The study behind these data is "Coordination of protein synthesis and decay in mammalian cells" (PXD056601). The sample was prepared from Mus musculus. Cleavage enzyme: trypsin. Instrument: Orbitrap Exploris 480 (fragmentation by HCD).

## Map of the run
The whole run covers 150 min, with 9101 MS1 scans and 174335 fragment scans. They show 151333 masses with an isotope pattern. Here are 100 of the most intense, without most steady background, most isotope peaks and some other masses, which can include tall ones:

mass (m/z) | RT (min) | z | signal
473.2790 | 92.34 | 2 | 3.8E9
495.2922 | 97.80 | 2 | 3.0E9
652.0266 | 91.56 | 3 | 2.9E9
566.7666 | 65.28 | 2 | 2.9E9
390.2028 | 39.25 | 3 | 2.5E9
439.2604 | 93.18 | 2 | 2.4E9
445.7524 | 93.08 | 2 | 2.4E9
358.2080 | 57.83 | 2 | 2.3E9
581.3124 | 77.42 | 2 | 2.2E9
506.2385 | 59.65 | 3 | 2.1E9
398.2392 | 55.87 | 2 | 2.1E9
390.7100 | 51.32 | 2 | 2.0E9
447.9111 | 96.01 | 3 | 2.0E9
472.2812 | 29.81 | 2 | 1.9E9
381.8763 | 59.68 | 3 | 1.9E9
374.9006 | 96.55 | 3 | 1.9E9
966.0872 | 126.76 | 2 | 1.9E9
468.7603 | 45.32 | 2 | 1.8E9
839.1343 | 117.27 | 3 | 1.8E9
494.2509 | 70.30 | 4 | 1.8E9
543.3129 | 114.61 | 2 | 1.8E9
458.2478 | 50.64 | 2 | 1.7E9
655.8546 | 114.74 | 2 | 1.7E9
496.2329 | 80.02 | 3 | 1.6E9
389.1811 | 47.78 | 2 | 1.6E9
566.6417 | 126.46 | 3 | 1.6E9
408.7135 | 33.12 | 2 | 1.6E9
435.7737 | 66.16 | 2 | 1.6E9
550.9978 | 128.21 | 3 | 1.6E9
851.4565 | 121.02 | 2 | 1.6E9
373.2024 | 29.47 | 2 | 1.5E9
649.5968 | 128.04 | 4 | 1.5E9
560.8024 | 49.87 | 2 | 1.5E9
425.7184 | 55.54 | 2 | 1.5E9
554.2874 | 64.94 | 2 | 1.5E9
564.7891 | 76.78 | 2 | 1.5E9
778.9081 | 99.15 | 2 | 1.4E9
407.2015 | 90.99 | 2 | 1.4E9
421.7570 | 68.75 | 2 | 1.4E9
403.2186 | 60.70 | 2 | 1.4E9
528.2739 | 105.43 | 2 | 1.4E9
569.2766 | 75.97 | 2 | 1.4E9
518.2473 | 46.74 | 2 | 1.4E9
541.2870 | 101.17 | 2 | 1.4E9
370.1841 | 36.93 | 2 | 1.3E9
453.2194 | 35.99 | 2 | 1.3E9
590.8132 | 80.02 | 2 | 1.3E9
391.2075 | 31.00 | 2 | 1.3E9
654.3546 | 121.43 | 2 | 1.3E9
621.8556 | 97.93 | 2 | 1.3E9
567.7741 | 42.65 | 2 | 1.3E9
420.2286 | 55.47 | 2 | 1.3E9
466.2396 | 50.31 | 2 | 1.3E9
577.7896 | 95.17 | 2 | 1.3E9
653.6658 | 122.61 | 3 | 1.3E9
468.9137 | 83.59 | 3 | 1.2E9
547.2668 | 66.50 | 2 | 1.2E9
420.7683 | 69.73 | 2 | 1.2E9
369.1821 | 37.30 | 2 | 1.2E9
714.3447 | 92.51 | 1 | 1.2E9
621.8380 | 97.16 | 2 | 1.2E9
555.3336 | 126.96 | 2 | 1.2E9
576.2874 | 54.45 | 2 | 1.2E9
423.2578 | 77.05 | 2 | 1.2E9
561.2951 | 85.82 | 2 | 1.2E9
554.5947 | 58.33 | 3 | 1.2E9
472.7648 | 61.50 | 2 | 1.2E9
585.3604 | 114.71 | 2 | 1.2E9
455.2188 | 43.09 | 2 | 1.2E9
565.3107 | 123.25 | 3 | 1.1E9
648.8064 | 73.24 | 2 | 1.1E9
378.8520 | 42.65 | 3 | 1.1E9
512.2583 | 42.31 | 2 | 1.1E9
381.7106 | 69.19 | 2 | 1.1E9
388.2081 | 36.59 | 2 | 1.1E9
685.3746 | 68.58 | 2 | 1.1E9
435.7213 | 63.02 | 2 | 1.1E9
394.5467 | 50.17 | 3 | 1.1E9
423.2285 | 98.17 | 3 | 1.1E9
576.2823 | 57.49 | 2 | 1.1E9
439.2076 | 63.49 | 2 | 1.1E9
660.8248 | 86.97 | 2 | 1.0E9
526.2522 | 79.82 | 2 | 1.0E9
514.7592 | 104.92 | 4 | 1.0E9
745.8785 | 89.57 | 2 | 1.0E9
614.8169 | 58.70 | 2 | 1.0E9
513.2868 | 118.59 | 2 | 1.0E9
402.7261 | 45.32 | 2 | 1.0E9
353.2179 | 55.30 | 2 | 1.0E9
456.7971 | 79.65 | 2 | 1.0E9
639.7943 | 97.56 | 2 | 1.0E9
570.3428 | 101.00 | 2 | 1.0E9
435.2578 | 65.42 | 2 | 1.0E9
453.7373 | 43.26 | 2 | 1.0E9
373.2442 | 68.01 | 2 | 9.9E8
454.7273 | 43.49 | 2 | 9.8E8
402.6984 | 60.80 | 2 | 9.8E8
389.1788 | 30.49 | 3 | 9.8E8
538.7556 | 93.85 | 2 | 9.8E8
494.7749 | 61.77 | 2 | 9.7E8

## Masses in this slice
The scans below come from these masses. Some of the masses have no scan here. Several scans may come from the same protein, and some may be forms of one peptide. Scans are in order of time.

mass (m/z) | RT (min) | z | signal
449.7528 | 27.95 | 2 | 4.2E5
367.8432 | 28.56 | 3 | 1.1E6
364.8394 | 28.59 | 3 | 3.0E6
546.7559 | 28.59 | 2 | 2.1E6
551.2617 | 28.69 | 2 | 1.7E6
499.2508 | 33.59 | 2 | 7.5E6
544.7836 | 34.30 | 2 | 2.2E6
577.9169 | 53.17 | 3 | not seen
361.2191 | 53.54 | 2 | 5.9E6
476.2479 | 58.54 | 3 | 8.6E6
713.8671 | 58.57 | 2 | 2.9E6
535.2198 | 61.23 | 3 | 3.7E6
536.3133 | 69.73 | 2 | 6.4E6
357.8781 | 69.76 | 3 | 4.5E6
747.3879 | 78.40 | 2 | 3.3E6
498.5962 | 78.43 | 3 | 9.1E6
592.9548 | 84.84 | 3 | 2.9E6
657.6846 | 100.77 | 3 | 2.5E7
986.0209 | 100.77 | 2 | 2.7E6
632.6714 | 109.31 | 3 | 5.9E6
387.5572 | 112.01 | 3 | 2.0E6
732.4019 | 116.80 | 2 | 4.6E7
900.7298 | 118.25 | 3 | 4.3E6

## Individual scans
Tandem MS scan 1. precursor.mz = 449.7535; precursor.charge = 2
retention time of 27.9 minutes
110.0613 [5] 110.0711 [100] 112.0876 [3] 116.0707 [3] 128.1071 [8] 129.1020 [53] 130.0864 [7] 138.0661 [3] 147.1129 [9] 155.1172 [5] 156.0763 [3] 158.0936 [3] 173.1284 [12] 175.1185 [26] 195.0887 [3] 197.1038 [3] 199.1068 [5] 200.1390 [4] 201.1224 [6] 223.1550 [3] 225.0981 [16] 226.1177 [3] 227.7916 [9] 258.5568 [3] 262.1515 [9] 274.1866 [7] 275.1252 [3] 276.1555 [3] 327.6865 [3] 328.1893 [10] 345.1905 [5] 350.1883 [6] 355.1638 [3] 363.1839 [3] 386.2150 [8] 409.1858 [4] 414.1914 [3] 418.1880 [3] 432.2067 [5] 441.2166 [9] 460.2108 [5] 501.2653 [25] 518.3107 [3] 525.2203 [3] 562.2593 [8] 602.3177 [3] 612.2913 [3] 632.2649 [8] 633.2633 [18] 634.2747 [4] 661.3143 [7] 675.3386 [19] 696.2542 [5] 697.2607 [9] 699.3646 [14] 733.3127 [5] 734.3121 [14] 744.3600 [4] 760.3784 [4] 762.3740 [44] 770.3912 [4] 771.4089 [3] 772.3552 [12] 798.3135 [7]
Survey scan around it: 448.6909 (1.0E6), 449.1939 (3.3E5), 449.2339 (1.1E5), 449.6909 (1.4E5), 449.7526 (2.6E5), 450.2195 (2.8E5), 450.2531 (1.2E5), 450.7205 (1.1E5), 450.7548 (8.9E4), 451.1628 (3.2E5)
Proposed peptide: KAPTPQEK
Est. probability: 90%
Competing matches: none
Protein: General transcription factor IIF subunit 1 (Gtf2f1, Q3THK3)
Labelled peaks:
y1	147.11
y2	276.16
y4	501.27
y5	602.32
y6	699.36
y6^2	350.19
y7	770.39
b2	200.14
y1-H2O	129.10
y1-NH3	130.09

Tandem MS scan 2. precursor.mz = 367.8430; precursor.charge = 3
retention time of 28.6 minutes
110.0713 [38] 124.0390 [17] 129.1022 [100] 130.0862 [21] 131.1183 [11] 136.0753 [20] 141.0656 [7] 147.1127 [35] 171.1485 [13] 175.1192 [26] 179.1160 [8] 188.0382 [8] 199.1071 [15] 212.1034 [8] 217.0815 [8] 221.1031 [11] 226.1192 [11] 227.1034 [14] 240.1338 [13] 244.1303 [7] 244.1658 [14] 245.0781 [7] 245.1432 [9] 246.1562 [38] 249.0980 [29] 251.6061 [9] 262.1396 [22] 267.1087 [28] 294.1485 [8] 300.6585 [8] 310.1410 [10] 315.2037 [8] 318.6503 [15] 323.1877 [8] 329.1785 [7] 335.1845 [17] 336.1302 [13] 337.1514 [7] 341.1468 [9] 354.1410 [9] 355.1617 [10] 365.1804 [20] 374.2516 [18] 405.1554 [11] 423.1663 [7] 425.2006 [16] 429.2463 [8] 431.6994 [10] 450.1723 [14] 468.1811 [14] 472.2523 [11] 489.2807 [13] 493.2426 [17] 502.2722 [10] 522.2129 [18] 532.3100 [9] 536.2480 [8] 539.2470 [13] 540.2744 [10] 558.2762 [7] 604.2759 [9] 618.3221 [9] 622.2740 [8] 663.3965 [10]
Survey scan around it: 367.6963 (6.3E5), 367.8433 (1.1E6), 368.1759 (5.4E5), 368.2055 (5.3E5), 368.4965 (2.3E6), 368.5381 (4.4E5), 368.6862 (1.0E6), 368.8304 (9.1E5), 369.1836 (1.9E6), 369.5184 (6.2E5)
Proposed peptide: [Gln->pyro-Glu]-QKDEEDKAR
Est. probability: 99%
Competing matches: none
Protein: AH receptor-interacting protein (Aip, O08915)
Labelled peaks:
y1	175.12
y2	246.16
y3	374.25
y4	489.28
y4^2	245.14
y5	618.32
y7^2	431.70
b2	240.13
b3	355.16
y3-NH3^2	179.12
y4-NH3	472.25
y5-H2O^2	300.66
y6-H2O^2	365.18
b3-H2O	337.15
Apparently also in the isolation window: EHSNPNYDK (3+, m/z 368.50): y1 147.11, y2 262.14, b2 267.11, b3 354.14, y3 425.20, b4 468.18, y4 539.25

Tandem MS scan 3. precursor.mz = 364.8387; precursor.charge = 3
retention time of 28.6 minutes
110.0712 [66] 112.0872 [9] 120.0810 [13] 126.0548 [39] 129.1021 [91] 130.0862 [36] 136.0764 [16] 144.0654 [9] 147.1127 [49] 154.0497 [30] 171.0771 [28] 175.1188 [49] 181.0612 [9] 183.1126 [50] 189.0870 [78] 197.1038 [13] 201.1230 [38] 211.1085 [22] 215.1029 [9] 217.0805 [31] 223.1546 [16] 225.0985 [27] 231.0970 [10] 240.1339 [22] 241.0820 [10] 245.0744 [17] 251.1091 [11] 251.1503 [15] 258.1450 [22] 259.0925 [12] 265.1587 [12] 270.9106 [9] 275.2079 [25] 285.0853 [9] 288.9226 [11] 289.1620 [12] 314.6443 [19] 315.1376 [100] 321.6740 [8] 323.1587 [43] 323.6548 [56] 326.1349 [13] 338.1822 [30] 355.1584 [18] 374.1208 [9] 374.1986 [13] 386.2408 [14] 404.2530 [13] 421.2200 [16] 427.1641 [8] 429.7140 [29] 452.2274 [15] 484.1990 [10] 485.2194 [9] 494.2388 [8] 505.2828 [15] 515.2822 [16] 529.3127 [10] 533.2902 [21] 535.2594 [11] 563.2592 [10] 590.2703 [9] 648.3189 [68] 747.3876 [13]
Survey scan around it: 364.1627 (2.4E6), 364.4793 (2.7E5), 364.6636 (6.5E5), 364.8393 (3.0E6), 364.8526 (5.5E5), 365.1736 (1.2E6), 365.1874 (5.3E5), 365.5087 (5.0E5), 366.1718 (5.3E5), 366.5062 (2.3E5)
Proposed peptide: SEEVDEEKK
Est. probability: 99%
Competing matches: none
Protein: Tyrosine-protein kinase BAZ1B (Baz1b, Q9Z277)
Labelled peaks:
y1	147.11
y2	275.21
y3	404.25
y4	533.29
y5	648.32
y6	747.39
y6^2	374.20
b2	217.08
y1-H2O	129.10
y1-NH3	130.09
y3-H2O	386.24
y4-H2O	515.28
y4-H2O^2	258.15
y7-H2O^2	429.71
y8-H2O^2	494.24
a2	189.09
internal DEE	374.12

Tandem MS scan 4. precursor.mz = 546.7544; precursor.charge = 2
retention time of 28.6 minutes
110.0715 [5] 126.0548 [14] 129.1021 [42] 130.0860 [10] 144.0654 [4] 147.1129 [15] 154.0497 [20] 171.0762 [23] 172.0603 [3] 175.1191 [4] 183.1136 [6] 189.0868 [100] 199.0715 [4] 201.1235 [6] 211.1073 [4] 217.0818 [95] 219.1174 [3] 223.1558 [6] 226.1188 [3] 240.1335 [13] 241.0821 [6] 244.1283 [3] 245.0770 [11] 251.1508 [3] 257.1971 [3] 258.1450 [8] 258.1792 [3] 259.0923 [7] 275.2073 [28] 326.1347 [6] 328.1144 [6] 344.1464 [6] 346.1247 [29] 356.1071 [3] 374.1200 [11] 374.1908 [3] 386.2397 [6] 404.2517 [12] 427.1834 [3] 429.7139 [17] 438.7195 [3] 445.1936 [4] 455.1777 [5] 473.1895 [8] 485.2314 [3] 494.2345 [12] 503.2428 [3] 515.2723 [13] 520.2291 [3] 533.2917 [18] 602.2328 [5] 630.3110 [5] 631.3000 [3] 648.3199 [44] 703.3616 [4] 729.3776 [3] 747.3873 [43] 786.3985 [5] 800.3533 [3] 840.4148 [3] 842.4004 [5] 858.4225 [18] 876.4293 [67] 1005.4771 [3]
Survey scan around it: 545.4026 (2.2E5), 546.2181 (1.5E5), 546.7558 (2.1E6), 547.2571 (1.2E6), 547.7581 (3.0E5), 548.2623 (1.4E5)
Same neutral mass as scan 3, in a different charge state and at about the same time. Recurring here: scan 3's b2, y1, y2, y3, y4, y5 and y6.
Proposed peptide: SEEVDEEKK
Est. probability: 99%
Competing matches: none
Protein: Tyrosine-protein kinase BAZ1B (Baz1b, Q9Z277)
Labelled peaks:
y1	147.11
y2	275.21
y3	404.25
y4	533.29
y5	648.32
y6	747.39
y7	876.43
y7^2	438.72
y8	1005.48
y8^2	503.24
b2	217.08
b3	346.12
b4	445.19
y1-H2O	129.10
y1-NH3	130.09
y2-H2O	257.20
y2-NH3	258.18
y3-H2O	386.24
y4-H2O^2	258.15
y5-H2O	630.31
y5-NH3	631.30
y6-H2O	729.38
y7-H2O	858.42
y7-H2O^2	429.71
y8-H2O^2	494.23
b2-H2O	199.07
b3-H2O	328.11
b4-H2O	427.18
a2	189.09
internal EE-H2O	241.08
internal DE	245.08
internal EE	259.09
internal EVD-H2O	326.13
internal EVD	344.15
internal DEE-H2O	356.11
internal DEE	374.12
internal EEVD	473.19

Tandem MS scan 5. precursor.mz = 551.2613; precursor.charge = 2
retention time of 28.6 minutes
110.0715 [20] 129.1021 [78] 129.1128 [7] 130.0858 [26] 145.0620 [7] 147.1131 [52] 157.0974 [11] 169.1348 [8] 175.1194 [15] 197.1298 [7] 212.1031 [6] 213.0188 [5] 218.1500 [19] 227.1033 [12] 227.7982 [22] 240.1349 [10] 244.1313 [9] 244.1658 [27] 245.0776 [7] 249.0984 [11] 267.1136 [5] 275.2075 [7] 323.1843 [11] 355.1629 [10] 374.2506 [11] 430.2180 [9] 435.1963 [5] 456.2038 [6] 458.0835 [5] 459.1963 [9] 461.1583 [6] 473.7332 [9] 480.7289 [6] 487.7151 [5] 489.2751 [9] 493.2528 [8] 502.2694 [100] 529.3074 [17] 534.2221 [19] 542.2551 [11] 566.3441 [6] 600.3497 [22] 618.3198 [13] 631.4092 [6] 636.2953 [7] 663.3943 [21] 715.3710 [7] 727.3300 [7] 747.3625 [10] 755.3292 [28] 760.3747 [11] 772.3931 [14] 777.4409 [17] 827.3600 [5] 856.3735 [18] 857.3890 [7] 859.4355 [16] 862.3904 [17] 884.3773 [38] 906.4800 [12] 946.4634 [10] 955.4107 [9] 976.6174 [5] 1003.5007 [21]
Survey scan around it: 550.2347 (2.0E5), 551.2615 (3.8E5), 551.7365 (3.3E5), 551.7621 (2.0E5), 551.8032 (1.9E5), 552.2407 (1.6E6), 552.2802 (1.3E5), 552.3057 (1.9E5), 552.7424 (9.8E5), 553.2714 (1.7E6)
The same neutral mass as scan 2, in a different charge state and at about the same time. Recurring here: scan 2's b2, b3, y1, y3, y4 and y5.
Proposed peptide: [Gln->pyro-Glu]-QKDEEDKAR
Est. probability: 90%
Competing matches: none
Protein: AH receptor-interacting protein (Aip, O08915)
Labelled peaks:
y1	175.12
y3	374.25
y4	489.28
y5	618.32
y6	747.36
y7	862.39
b2	240.13
b3	355.16
b7	856.37
precursor-H2O^2	542.26
Imm-R	129.11

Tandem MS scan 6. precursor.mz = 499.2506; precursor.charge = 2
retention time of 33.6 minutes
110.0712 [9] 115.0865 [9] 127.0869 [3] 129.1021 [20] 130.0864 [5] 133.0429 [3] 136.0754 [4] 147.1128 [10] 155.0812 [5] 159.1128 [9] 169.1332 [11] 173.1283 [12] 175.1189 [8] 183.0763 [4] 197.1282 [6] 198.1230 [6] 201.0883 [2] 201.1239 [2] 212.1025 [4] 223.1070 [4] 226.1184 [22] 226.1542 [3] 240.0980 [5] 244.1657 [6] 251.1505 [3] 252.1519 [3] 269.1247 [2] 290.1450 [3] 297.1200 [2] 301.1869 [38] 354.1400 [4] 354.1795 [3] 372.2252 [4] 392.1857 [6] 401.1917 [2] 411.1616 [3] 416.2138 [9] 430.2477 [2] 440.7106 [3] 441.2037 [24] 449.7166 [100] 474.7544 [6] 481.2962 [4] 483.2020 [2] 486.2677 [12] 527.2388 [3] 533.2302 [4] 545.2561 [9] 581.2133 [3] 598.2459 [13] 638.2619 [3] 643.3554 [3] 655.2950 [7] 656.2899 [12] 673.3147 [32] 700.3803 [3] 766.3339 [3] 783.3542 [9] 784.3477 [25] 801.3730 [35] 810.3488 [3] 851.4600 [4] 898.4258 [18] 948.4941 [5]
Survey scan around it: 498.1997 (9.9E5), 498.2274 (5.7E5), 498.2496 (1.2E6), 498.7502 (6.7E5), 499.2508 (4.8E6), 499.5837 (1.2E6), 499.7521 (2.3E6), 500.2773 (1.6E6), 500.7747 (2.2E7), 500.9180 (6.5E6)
Proposed peptide: VPQQEDGPK
Est. probability: 99%
Competing matches: none
Protein: General transcription factor IIF subunit 1 (Gtf2f1, Q3THK3)
Labelled peaks:
y1	147.11
y2	244.17
y3	301.19
y4	416.21
y5	545.26
y6	673.31
y7	801.37
y7^2	401.19
y8	898.43
y8^2	449.72
b2	197.13
y1-H2O	129.10
y1-NH3	130.09
y2-H2O	226.15
y6-NH3	656.29
y7-NH3	784.35
y7-H2O^2	392.19
y8-H2O^2	440.71
y8-NH3^2	441.20
a2	169.13
internal GP-CO	127.09
internal GP	155.08
internal PQ-CO	198.12
internal PQ	226.12
internal PQQ	354.18
internal PQQED	598.25

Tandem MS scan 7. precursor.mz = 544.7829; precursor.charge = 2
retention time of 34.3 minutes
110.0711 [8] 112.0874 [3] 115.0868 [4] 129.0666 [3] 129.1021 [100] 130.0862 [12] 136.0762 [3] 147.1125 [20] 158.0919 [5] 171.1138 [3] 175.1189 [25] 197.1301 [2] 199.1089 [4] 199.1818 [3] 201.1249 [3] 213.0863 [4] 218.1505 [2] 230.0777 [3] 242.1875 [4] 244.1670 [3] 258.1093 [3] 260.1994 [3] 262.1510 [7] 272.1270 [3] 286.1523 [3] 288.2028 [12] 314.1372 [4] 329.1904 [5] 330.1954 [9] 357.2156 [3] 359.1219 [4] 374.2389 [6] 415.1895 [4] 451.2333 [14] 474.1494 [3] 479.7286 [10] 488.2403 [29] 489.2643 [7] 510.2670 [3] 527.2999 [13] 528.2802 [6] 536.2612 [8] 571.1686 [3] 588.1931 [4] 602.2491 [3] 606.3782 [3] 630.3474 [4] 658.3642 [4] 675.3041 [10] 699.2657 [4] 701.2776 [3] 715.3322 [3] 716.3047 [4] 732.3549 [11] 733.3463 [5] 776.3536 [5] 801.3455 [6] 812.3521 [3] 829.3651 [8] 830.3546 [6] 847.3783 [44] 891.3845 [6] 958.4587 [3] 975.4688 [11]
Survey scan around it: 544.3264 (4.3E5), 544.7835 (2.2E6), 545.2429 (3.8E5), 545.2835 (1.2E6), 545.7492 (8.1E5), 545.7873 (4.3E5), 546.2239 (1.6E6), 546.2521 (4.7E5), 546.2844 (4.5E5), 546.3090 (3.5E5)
Proposed peptide: IKDNEDNIK
Est. probability: 99%
Competing matches: none
Protein: Interferon-activable protein 202 (Ifi202, Q9R002)
Labelled peaks:
y1	147.11
y2	260.20
y3	374.24
y4	489.26
y6	732.35
y7	847.38
y8	975.47
y8^2	488.24
b2	242.19
b3	357.22
b6	715.33
b7	829.37
b7^2	415.19
y1-H2O	129.10
y1-NH3	130.09
y7-NH3	830.35
y8-NH3	958.46
y8-NH3^2	479.73
b7-NH3	812.35
precursor-NH3^2	536.26
internal DNE	359.12
internal DNED	474.15
Apparently also in the isolation window: TPDTPNSDSR (2+, m/z 545.24): y1 175.12, b2 199.11, y2 262.15, b3 314.14, y6 675.30, y7 776.35, y8 891.38

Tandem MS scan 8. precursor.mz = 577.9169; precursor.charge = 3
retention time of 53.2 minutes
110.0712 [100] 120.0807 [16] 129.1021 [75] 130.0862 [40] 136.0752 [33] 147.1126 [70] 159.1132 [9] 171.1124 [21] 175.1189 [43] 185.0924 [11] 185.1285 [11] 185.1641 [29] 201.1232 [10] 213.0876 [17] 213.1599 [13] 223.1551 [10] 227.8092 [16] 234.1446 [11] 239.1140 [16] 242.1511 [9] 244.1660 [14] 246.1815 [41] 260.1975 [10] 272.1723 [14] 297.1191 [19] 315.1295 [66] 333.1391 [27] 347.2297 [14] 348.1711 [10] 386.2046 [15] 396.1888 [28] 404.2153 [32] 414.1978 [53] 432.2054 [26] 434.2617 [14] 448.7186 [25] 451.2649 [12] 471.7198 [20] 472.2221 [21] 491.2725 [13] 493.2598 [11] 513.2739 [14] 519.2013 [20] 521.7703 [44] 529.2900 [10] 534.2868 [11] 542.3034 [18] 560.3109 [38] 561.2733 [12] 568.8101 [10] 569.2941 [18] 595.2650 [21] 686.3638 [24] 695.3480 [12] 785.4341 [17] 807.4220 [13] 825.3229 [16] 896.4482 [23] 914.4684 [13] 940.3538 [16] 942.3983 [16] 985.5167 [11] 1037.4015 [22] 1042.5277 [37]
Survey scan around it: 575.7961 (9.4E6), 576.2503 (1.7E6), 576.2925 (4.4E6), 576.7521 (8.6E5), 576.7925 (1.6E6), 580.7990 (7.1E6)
Proposed peptide: KDHSNLPDDDYC[Carbamidomethyl]PR
Est. probability: 99%
Competing matches: none
Protein: Tyrosine-protein kinase BAZ1B (Baz1b, Q9Z277)
Labelled peaks:
y1	175.12
y2	272.17
y3	432.21
y4	595.27
y6	825.32
y7	940.35
y8	1037.40
y8^2	519.20
b6	695.35
b6^2	348.17
Imm-H	110.07
Imm-Y	136.08

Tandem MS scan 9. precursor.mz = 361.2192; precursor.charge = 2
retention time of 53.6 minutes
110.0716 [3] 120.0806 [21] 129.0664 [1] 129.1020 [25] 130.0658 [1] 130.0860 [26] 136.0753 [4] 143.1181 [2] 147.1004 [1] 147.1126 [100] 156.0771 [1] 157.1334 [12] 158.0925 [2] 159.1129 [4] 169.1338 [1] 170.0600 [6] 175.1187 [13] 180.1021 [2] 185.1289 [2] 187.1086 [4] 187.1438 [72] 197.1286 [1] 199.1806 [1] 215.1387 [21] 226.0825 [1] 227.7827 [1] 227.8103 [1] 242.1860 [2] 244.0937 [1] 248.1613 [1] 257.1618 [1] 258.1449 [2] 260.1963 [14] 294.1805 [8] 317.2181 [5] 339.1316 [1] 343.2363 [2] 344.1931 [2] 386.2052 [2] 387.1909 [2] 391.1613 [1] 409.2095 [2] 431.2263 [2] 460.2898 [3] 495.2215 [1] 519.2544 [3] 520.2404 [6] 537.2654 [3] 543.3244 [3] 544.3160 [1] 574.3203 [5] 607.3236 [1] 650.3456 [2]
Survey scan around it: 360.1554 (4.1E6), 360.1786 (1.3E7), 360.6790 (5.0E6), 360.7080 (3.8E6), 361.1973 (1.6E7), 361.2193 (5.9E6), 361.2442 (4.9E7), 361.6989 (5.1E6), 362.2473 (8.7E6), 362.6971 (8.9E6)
Proposed peptide: no reliable match

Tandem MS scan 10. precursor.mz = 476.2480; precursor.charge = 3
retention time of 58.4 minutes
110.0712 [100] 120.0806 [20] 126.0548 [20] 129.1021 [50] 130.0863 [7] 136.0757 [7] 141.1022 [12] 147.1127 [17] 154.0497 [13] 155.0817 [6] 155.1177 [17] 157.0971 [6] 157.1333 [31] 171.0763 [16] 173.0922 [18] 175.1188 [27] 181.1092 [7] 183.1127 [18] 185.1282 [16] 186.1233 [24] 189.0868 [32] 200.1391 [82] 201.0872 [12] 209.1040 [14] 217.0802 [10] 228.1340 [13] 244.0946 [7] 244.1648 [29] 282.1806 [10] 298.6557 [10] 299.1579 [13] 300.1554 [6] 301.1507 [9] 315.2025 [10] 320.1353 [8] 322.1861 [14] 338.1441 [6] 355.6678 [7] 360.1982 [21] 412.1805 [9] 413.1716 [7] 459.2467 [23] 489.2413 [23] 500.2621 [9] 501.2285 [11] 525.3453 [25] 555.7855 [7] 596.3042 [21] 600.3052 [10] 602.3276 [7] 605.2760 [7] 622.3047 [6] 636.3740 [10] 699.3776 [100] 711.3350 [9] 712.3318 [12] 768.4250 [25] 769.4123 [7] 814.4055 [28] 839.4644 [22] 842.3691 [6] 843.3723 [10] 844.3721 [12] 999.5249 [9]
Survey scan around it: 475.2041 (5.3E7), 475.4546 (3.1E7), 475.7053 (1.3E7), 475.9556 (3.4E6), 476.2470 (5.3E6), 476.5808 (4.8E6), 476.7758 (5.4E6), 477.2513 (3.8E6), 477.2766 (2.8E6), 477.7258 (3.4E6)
Proposed peptide: NIAEGKDPLEGQR
Est. probability: 99%
Competing matches: none
Protein: AH receptor-interacting protein (Aip, O08915)
Labelled peaks:
y1	175.12
y3	360.20
y4	489.24
y5	602.33
y6	699.38
y7	814.41
y9	999.52
y9^2	500.26
y11^2	600.31
b2	228.13
y10-H2O^2	555.79
b6-NH3	596.30
b6-NH3^2	298.66
b7-NH3	711.34
a2	200.14
internal GKD	301.15
Apparently also in the isolation window: LADQPLAPK (2+, m/z 476.78): y1 147.11, b2 185.13, y2 244.16, b3 300.16, y3 315.20, y7 768.43, y8 839.46

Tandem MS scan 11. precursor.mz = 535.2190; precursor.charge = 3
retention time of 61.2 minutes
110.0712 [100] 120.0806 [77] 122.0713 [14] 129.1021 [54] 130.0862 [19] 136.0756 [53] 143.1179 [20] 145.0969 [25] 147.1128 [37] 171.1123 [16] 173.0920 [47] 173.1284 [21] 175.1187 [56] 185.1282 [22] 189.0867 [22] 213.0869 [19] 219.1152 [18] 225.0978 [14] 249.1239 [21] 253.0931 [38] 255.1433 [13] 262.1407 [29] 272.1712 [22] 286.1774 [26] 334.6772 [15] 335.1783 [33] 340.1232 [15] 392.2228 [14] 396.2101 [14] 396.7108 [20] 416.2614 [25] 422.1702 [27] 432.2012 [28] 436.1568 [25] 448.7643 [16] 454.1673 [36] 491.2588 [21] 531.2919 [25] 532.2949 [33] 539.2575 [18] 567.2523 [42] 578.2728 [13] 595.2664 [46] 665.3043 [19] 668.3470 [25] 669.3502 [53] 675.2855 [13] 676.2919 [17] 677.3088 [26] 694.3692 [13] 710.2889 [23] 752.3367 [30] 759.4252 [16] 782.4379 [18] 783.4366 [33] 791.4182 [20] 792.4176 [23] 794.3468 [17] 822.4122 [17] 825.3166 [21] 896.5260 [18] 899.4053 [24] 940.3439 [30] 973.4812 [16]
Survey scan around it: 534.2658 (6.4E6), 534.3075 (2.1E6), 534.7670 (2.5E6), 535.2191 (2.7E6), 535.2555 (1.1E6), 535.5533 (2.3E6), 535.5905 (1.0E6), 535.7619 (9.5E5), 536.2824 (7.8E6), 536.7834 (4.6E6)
Compared with scan 8, the neutral mass is about 128.09 Da lighter. Recurring here: that scan's y1, y2, y3, y4, y6 and y7. Shifted by that mass: scan 8's b6 to 567.25 (b5 here).
Proposed peptide: DHSNLPDDDYC[Carbamidomethyl]PR
Est. probability: 99%
Competing matches: none
Protein: Tyrosine-protein kinase BAZ1B (Baz1b, Q9Z277)
Labelled peaks:
y1	175.12
y2	272.17
y3	432.20
y4	595.27
y5	710.29
y6	825.32
y7	940.34
b2	253.09
b3	340.12
b4	454.17
b5	567.25
y2-NH3	255.14
b4-H2O	436.16
a2	225.10
a5	539.26
Imm-H	110.07
Imm-Y	136.08

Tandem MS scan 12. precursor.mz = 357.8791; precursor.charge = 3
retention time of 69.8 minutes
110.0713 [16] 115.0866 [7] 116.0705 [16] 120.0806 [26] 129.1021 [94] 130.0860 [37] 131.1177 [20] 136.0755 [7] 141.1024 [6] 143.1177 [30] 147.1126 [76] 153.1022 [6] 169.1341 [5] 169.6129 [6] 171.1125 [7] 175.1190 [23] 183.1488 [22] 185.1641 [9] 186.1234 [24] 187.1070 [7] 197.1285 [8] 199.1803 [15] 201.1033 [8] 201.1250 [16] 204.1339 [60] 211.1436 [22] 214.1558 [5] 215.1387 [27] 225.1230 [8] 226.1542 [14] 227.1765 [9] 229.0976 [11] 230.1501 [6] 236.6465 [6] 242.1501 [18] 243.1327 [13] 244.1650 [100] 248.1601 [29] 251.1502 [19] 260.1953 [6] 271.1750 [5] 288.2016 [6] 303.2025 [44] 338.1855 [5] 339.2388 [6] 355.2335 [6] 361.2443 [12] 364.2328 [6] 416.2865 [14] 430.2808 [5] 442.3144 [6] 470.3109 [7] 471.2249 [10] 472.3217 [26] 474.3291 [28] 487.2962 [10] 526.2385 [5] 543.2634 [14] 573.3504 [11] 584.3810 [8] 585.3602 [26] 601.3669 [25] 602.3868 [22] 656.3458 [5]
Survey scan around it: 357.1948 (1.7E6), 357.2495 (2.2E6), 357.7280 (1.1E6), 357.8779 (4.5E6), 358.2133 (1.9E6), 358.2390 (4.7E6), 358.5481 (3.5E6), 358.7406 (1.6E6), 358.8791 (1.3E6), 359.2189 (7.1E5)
Proposed peptide: GKPMELIVGK
Est. probability: 99%
Competing matches: none
Protein: AH receptor-interacting protein (Aip, O08915)
Labelled peaks:
y1	147.11
y2	204.13
y3	303.20
y4	416.29
b2	186.12
b5	543.26
b6	656.35
y1-H2O	129.10
y1-NH3	130.09
y2-NH3	187.11
internal PMEL	471.22

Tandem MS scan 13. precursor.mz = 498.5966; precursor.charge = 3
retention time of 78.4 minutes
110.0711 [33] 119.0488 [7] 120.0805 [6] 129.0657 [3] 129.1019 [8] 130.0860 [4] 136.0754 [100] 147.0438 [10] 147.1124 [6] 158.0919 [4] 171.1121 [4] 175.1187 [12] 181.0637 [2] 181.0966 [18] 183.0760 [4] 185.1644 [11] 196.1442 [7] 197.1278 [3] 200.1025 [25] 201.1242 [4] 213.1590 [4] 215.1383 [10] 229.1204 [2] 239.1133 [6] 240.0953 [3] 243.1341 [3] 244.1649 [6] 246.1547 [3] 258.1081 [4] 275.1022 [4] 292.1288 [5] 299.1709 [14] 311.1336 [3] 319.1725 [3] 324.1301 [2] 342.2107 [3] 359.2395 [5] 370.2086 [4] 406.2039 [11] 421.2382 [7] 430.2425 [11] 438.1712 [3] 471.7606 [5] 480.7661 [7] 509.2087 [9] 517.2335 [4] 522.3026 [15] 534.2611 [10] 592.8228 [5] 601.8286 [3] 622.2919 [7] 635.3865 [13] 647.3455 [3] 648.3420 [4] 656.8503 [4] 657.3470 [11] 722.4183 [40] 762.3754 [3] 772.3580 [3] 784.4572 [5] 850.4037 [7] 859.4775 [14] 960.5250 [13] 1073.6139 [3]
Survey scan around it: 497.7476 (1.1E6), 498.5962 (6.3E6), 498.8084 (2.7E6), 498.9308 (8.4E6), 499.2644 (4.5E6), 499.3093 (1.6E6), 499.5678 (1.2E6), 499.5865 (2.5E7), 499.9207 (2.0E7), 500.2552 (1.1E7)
Proposed peptide: YQEITHSIYLAR
Est. probability: 99%
Competing matches: none
Protein: Tyrosine-protein kinase BAZ1B (Baz1b, Q9Z277)
Labelled peaks:
y1	175.12
y2	246.15
y3	359.24
y4	522.30
y5	635.39
y6	722.42
y7	859.48
y7^2	430.24
y8	960.53
y8^2	480.77
y9	1073.61
y10^2	601.83
b2	292.13
b6	772.36
y1-NH3	158.09
y3-NH3	342.21
y7-H2O^2	421.24
y8-H2O^2	471.76
y10-H2O^2	592.82
y11-H2O^2	656.85
y11-NH3^2	657.35
b2-NH3	275.10
b4-NH3	517.23
internal IT-H2O	197.13
internal SI	201.12
internal IT	215.14
internal TH	239.11
internal QE-H2O	240.10
internal EI	243.13
internal QE	258.11
Imm-H	110.07
Imm-Y	136.08

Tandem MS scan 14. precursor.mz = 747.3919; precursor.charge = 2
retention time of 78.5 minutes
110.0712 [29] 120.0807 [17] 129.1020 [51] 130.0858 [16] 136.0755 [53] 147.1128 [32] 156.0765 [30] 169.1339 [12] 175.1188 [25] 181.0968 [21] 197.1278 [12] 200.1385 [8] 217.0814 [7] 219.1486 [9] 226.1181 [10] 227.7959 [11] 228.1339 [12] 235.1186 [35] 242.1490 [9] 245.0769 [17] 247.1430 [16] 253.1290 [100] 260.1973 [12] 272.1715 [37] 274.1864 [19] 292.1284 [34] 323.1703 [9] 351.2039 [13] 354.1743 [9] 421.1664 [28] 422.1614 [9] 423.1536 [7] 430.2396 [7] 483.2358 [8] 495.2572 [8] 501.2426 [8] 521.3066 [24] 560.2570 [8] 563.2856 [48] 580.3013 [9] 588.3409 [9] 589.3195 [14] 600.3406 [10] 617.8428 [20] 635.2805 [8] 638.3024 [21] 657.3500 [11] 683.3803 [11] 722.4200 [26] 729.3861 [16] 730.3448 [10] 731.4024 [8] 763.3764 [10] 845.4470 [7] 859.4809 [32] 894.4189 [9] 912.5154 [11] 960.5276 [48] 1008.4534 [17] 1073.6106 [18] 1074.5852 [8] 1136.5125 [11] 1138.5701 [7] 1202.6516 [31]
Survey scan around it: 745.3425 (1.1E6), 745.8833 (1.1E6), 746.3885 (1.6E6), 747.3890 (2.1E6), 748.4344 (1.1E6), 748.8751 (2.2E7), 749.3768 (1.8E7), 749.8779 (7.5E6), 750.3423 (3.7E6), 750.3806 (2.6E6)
The same neutral mass as scan 13, in a different charge state and at about the same time. Recurring here: that scan's b2, y1, y6, y7, y7^2, y8 and y9.
Proposed peptide: YQEITHSIYLAR
Est. probability: 99%
Competing matches: none
Protein: Tyrosine-protein kinase BAZ1B (Baz1b, Q9Z277)
Labelled peaks:
y1	175.12
y6	722.42
y7	859.48
y7^2	430.24
y8	960.53
y9	1073.61
y10	1202.65
b2	292.13
b3	421.17
y11-NH3^2	657.35
internal HSIY	501.24
Imm-H	110.07
Imm-Y	136.08

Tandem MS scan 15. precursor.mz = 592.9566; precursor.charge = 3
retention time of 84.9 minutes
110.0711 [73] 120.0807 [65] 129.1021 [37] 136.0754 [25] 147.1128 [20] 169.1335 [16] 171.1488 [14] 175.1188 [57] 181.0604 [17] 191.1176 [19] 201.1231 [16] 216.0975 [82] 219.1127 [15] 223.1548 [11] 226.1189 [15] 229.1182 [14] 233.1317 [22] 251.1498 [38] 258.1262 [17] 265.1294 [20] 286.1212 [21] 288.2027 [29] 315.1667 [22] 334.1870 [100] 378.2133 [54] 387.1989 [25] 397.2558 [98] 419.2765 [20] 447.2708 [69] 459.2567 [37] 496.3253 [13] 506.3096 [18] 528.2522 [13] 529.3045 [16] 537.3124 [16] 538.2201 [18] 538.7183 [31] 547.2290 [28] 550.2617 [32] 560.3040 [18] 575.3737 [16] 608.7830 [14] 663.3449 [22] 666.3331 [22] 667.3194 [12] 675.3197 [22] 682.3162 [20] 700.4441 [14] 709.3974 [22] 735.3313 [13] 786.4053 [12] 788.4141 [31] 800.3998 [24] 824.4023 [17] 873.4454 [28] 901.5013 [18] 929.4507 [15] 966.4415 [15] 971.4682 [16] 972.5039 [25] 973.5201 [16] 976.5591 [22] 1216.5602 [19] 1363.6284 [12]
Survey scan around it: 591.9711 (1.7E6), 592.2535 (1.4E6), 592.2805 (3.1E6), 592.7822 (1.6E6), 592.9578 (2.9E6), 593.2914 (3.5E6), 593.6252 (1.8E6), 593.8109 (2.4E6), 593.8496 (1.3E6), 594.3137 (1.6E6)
Proposed peptide: SQVVFSAEEHIYPDR
Est. probability: 99%
Competing matches: none
Protein: Procollagen-lysine,2-oxoglutarate 5-dioxygenase 1 (Plod1, Q9R0E2)
Labelled peaks:
y1	175.12
y3	387.20
y4	550.26
y5	663.34
y6	800.40
y7	929.45
y10	1216.56
y10^2	608.78
y11	1363.63
y11^2	682.32
b2	216.10
b3	315.17
Imm-H	110.07
Imm-F	120.08
Imm-Y	136.08

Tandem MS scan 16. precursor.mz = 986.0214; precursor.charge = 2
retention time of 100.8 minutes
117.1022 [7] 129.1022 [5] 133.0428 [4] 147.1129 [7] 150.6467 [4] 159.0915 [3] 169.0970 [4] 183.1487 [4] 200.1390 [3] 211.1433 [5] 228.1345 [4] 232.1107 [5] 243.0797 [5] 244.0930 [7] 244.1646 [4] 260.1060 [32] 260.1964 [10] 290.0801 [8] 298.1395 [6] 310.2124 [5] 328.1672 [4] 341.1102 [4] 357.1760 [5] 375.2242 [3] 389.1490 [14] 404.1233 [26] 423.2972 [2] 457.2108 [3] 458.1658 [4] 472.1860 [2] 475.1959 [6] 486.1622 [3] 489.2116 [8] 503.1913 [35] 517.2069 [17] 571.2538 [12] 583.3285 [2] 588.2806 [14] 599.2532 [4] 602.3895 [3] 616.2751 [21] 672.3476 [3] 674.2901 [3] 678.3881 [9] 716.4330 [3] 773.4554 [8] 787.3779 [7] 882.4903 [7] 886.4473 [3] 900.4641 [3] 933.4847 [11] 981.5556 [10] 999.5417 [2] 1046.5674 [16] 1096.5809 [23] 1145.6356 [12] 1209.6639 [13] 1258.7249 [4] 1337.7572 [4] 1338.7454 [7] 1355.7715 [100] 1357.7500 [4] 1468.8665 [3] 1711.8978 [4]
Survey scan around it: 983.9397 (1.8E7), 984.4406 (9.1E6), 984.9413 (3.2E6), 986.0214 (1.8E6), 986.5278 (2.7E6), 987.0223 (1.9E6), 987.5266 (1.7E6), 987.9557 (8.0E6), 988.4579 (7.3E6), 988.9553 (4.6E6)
Proposed peptide: VC[Carbamidomethyl]ENIPIVLC[Carbamidomethyl]GNKVDIK
Est. probability: 99%
Competing matches: none
Protein: GTP-binding nuclear protein Ran (Ran, P62827)
Labelled peaks:
y1	147.11
y2	260.20
y3	375.22
y5	602.39
y6	716.43
y7	773.46
y8	933.48
y9	1046.57
y10	1145.64
y11	1258.72
y12	1355.77
y12^2	678.39
y13	1468.87
b2	260.11
b3	389.15
b4	503.19
b5	616.28
y1-H2O	129.10
y12-H2O	1337.76
y12-NH3	1338.75
b4-NH3	486.16
b5-NH3	599.25
a2	232.11
a4	475.20
a5	588.28
internal IP-CO	183.15
internal NI-CO	200.14
internal IP	211.14
internal NI	228.13
internal EN	244.09
internal C[Carbamidomethyl]E	290.08
internal PIV	310.21
internal ENI	357.18
internal C[Carbamidomethyl]EN	404.12
internal IPIV	423.30
internal C[Carbamidomethyl]ENI	517.21
internal PIVLC[Carbamidomethyl]	583.33
Imm-C(cam)	133.04

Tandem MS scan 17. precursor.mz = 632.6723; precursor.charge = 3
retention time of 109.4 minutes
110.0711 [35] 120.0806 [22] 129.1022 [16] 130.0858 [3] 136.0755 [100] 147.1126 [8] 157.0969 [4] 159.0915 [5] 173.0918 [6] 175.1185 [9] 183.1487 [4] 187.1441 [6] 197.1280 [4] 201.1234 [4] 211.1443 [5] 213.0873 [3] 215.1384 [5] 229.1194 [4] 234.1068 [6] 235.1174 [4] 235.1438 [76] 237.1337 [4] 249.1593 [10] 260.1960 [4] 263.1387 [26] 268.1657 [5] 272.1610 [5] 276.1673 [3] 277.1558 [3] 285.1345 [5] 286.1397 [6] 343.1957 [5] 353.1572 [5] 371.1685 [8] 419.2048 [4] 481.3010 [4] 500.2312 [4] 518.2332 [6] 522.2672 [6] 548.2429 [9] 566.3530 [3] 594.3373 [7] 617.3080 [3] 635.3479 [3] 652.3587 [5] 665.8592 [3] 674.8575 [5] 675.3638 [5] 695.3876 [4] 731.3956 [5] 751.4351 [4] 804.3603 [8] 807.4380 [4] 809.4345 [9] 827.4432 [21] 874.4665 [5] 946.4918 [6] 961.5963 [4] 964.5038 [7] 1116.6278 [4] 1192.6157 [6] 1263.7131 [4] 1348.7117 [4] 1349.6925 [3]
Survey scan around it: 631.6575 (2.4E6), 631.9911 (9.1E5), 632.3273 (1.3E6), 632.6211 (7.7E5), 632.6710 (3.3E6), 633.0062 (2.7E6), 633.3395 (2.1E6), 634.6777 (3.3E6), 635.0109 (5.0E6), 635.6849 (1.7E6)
Proposed peptide: YVATLGVEVHPLVFHTN
Est. probability: 99%
Competing matches: none
Protein: GTP-binding nuclear protein Ran (Ran, P62827)
Labelled peaks:
y2	234.11
y3	371.17
y4	518.23
y5	617.31
y7	827.44
y8	964.50
y10	1192.62
y12	1348.71
y12^2	674.86
y13^2	731.40
b2	263.14
y3-H2O	353.16
y4-H2O	500.23
y7-H2O	809.43
y8-H2O	946.49
y12-H2O^2	665.86
a2	235.14
internal GV-CO	129.10
internal GV	157.10
internal AT	173.09
internal PL-CO	183.15
internal TL-CO	187.14
internal TL-H2O	197.13
internal VE-CO	201.12
internal PL	211.14
internal TL	215.14
internal VE	229.12
internal HP	235.12
internal VH	237.13
internal VAT	272.16
internal FH	285.13
internal GVE	286.14
internal ATLG	343.20
internal PLVFH	594.34
internal PLVFHT	695.39
Imm-H	110.07
Imm-F	120.08
Imm-Y	136.08
y12^2 13C	675.36

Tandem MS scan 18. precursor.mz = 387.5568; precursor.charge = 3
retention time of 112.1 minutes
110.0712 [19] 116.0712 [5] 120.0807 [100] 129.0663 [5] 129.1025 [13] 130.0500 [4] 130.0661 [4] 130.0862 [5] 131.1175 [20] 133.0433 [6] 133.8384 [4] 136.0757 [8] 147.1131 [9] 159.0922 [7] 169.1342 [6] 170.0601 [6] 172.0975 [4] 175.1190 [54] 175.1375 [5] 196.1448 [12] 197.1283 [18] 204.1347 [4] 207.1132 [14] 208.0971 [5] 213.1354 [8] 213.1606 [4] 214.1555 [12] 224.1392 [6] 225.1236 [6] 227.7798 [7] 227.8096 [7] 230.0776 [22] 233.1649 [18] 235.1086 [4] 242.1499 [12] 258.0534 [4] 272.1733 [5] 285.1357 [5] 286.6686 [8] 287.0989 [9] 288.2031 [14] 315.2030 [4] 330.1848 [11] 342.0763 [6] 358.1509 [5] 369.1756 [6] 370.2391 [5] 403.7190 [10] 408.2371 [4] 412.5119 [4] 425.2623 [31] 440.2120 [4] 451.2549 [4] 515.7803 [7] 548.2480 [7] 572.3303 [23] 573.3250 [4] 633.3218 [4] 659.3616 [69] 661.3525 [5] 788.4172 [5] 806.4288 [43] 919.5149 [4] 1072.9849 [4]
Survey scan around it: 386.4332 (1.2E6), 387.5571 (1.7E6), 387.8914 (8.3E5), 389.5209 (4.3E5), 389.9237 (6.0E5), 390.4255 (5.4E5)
Proposed peptide: LQLFSFHLR
Est. probability: 99%
Competing matches: none
Protein: Interferon-activable protein 202 (Ifi202, Q9R002)
Labelled peaks:
y1	175.12
y2	288.20
y3	425.26
y3^2	213.14
y4	572.33
y4^2	286.67
y5	659.36
y5^2	330.18
y6	806.43
y6^2	403.72
y7	919.51
b2	242.15
y3-NH3	408.24
y6-H2O	788.42
y7-H2O^2	451.25
y8-NH3^2	515.78
b2-H2O	224.14
b2-NH3	225.12
a2	214.16
internal FS-CO	207.11
internal FS	235.11
internal FH	285.14
Imm-H	110.07
Imm-F	120.08

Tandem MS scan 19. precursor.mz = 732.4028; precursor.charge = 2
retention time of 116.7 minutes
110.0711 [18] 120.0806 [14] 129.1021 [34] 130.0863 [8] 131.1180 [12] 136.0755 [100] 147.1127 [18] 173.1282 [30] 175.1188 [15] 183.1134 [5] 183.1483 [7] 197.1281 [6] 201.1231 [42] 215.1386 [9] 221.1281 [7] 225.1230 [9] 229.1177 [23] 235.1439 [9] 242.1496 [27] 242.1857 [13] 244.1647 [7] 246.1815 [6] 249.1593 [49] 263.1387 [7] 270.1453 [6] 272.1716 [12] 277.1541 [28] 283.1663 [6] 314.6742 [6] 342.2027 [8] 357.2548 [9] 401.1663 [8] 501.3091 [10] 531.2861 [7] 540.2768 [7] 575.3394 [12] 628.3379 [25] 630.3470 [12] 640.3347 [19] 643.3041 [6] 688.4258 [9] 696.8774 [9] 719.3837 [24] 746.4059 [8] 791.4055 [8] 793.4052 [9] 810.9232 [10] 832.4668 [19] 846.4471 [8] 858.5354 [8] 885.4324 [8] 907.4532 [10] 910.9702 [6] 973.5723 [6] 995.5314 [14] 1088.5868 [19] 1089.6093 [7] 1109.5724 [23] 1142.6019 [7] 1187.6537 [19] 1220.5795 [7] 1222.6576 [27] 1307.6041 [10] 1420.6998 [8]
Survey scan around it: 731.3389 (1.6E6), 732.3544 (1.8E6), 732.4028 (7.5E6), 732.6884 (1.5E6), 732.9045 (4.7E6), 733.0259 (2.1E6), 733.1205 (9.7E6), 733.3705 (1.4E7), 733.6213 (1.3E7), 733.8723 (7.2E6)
Proposed peptide: LQLNYLGNYIPR
Est. probability: 99%
Competing matches: none
Protein: Procollagen-lysine,2-oxoglutarate 5-dioxygenase 1 (Plod1, Q9R0E2)
Labelled peaks:
y1	175.12
y2	272.17
y6	719.38
y7	832.47
y8	995.53
y9	1109.57
y10	1222.66
b2	242.15
b2-NH3	225.12
Imm-Y	136.08

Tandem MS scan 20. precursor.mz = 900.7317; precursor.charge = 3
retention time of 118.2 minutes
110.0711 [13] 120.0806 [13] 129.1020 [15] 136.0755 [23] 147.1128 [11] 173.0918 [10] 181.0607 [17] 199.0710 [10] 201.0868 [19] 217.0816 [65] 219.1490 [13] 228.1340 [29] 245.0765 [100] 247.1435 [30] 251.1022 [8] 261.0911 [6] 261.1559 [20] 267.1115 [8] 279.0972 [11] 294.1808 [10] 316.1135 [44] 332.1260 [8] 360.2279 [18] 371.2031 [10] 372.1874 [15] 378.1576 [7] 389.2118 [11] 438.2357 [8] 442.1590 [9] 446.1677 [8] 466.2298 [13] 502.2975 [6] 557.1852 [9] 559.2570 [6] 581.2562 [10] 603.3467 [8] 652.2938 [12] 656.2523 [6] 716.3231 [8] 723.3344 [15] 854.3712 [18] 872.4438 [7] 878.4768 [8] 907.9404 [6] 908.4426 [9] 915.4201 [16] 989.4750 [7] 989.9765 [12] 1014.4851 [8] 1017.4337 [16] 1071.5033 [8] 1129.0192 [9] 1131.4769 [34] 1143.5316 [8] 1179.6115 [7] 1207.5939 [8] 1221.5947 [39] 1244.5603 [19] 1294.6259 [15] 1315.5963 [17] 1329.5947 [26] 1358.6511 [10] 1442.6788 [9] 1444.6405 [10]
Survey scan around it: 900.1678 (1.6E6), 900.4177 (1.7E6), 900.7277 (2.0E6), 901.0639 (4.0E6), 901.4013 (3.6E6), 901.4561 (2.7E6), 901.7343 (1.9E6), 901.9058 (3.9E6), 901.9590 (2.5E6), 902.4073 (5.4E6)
Proposed peptide: DEAEDYYDVIEHPMDFQTIQNK
Est. probability: 99%
Competing matches: none
Protein: Tyrosine-protein kinase BAZ1B (Baz1b, Q9Z277)
Labelled peaks:
y1	147.11
y2	261.16
y3	389.21
y4	502.30
y5	603.35
y7	878.48
y10	1221.59
y11	1358.65
y15^2	907.94
y16^2	989.48
b2	245.08
b3	316.11
y1-H2O	129.10
y3-H2O	371.20
y3-NH3	372.19
a2	217.08
internal EA-CO	173.09
internal EA	201.09
internal DY-CO	251.10
internal DY	279.10
internal DYY	442.16
internal DYYD	557.19
Imm-H	110.07
Imm-F	120.08
Imm-Y	136.08
y15^2 13C	908.44
y16^2 13C	989.98

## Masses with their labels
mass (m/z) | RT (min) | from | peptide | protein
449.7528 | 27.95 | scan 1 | KAPTPQEK | Gtf2f1
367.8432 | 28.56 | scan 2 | [Gln->pyro-Glu]-QKDEEDKAR | Aip
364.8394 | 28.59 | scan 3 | SEEVDEEKK | Baz1b
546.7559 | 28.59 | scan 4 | SEEVDEEKK | Baz1b
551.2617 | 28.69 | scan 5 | [Gln->pyro-Glu]-QKDEEDKAR | Aip
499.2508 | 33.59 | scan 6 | VPQQEDGPK | Gtf2f1
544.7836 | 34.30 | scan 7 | IKDNEDNIK | Ifi202
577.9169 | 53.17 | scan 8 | KDHSNLPDDDYC[Carbamidomethyl]PR | Baz1b
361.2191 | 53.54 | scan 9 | no label | -
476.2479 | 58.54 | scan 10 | NIAEGKDPLEGQR | Aip
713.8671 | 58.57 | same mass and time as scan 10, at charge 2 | NIAEGKDPLEGQR | Aip
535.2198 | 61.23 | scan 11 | DHSNLPDDDYC[Carbamidomethyl]PR | Baz1b
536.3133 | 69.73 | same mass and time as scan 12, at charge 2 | GKPMELIVGK | Aip
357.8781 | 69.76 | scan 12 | GKPMELIVGK | Aip
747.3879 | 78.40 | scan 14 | YQEITHSIYLAR | Baz1b
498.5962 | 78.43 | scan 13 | YQEITHSIYLAR | Baz1b
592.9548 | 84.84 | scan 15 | SQVVFSAEEHIYPDR | Plod1
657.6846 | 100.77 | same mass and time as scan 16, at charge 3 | VC[Carbamidomethyl]ENIPIVLC[Carbamidomethyl]GNKVDIK | Ran
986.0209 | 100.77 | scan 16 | VC[Carbamidomethyl]ENIPIVLC[Carbamidomethyl]GNKVDIK | Ran
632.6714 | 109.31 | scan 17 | YVATLGVEVHPLVFHTN | Ran
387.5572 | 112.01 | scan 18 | LQLFSFHLR | Ifi202
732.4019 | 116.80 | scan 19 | LQLNYLGNYIPR | Plod1
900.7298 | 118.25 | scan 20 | DEAEDYYDVIEHPMDFQTIQNK | Baz1b

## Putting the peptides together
- Scans 1 and 6: 2 peptides of General transcription factor IIF subunit 1 (Gtf2f1, Q3THK3). These scans cover residues 291-299 and 328-335 of its 508 residues.
- Scans 2, 5, 10 and 12: 3 peptides of AH receptor-interacting protein (Aip, O08915). These scans cover residues 57-66, 107-119 and 315-323 of its 330 residues.
- Scans 3, 4, 8, 11, 13, 14 and 20: 5 peptides of Tyrosine-protein kinase BAZ1B (Baz1b, Q9Z277). These scans cover residues 943-956, 1025-1036, 1130-1138 and 1367-1388 of its 1479 residues.
- Scans 7 and 18: 2 peptides of Interferon-activable protein 202 (Ifi202, Q9R002). These scans cover residues 190-198 and 216-224 of its 445 residues.
- Scans 15 and 19: 2 peptides of Procollagen-lysine,2-oxoglutarate 5-dioxygenase 1 (Plod1, Q9R0E2). These scans cover residues 123-137 and 249-260 of its 728 residues.
- Scans 16 and 17: 2 peptides of GTP-binding nuclear protein Ran (Ran, P62827). These scans cover residues 39-55 and 111-127 of its 216 residues.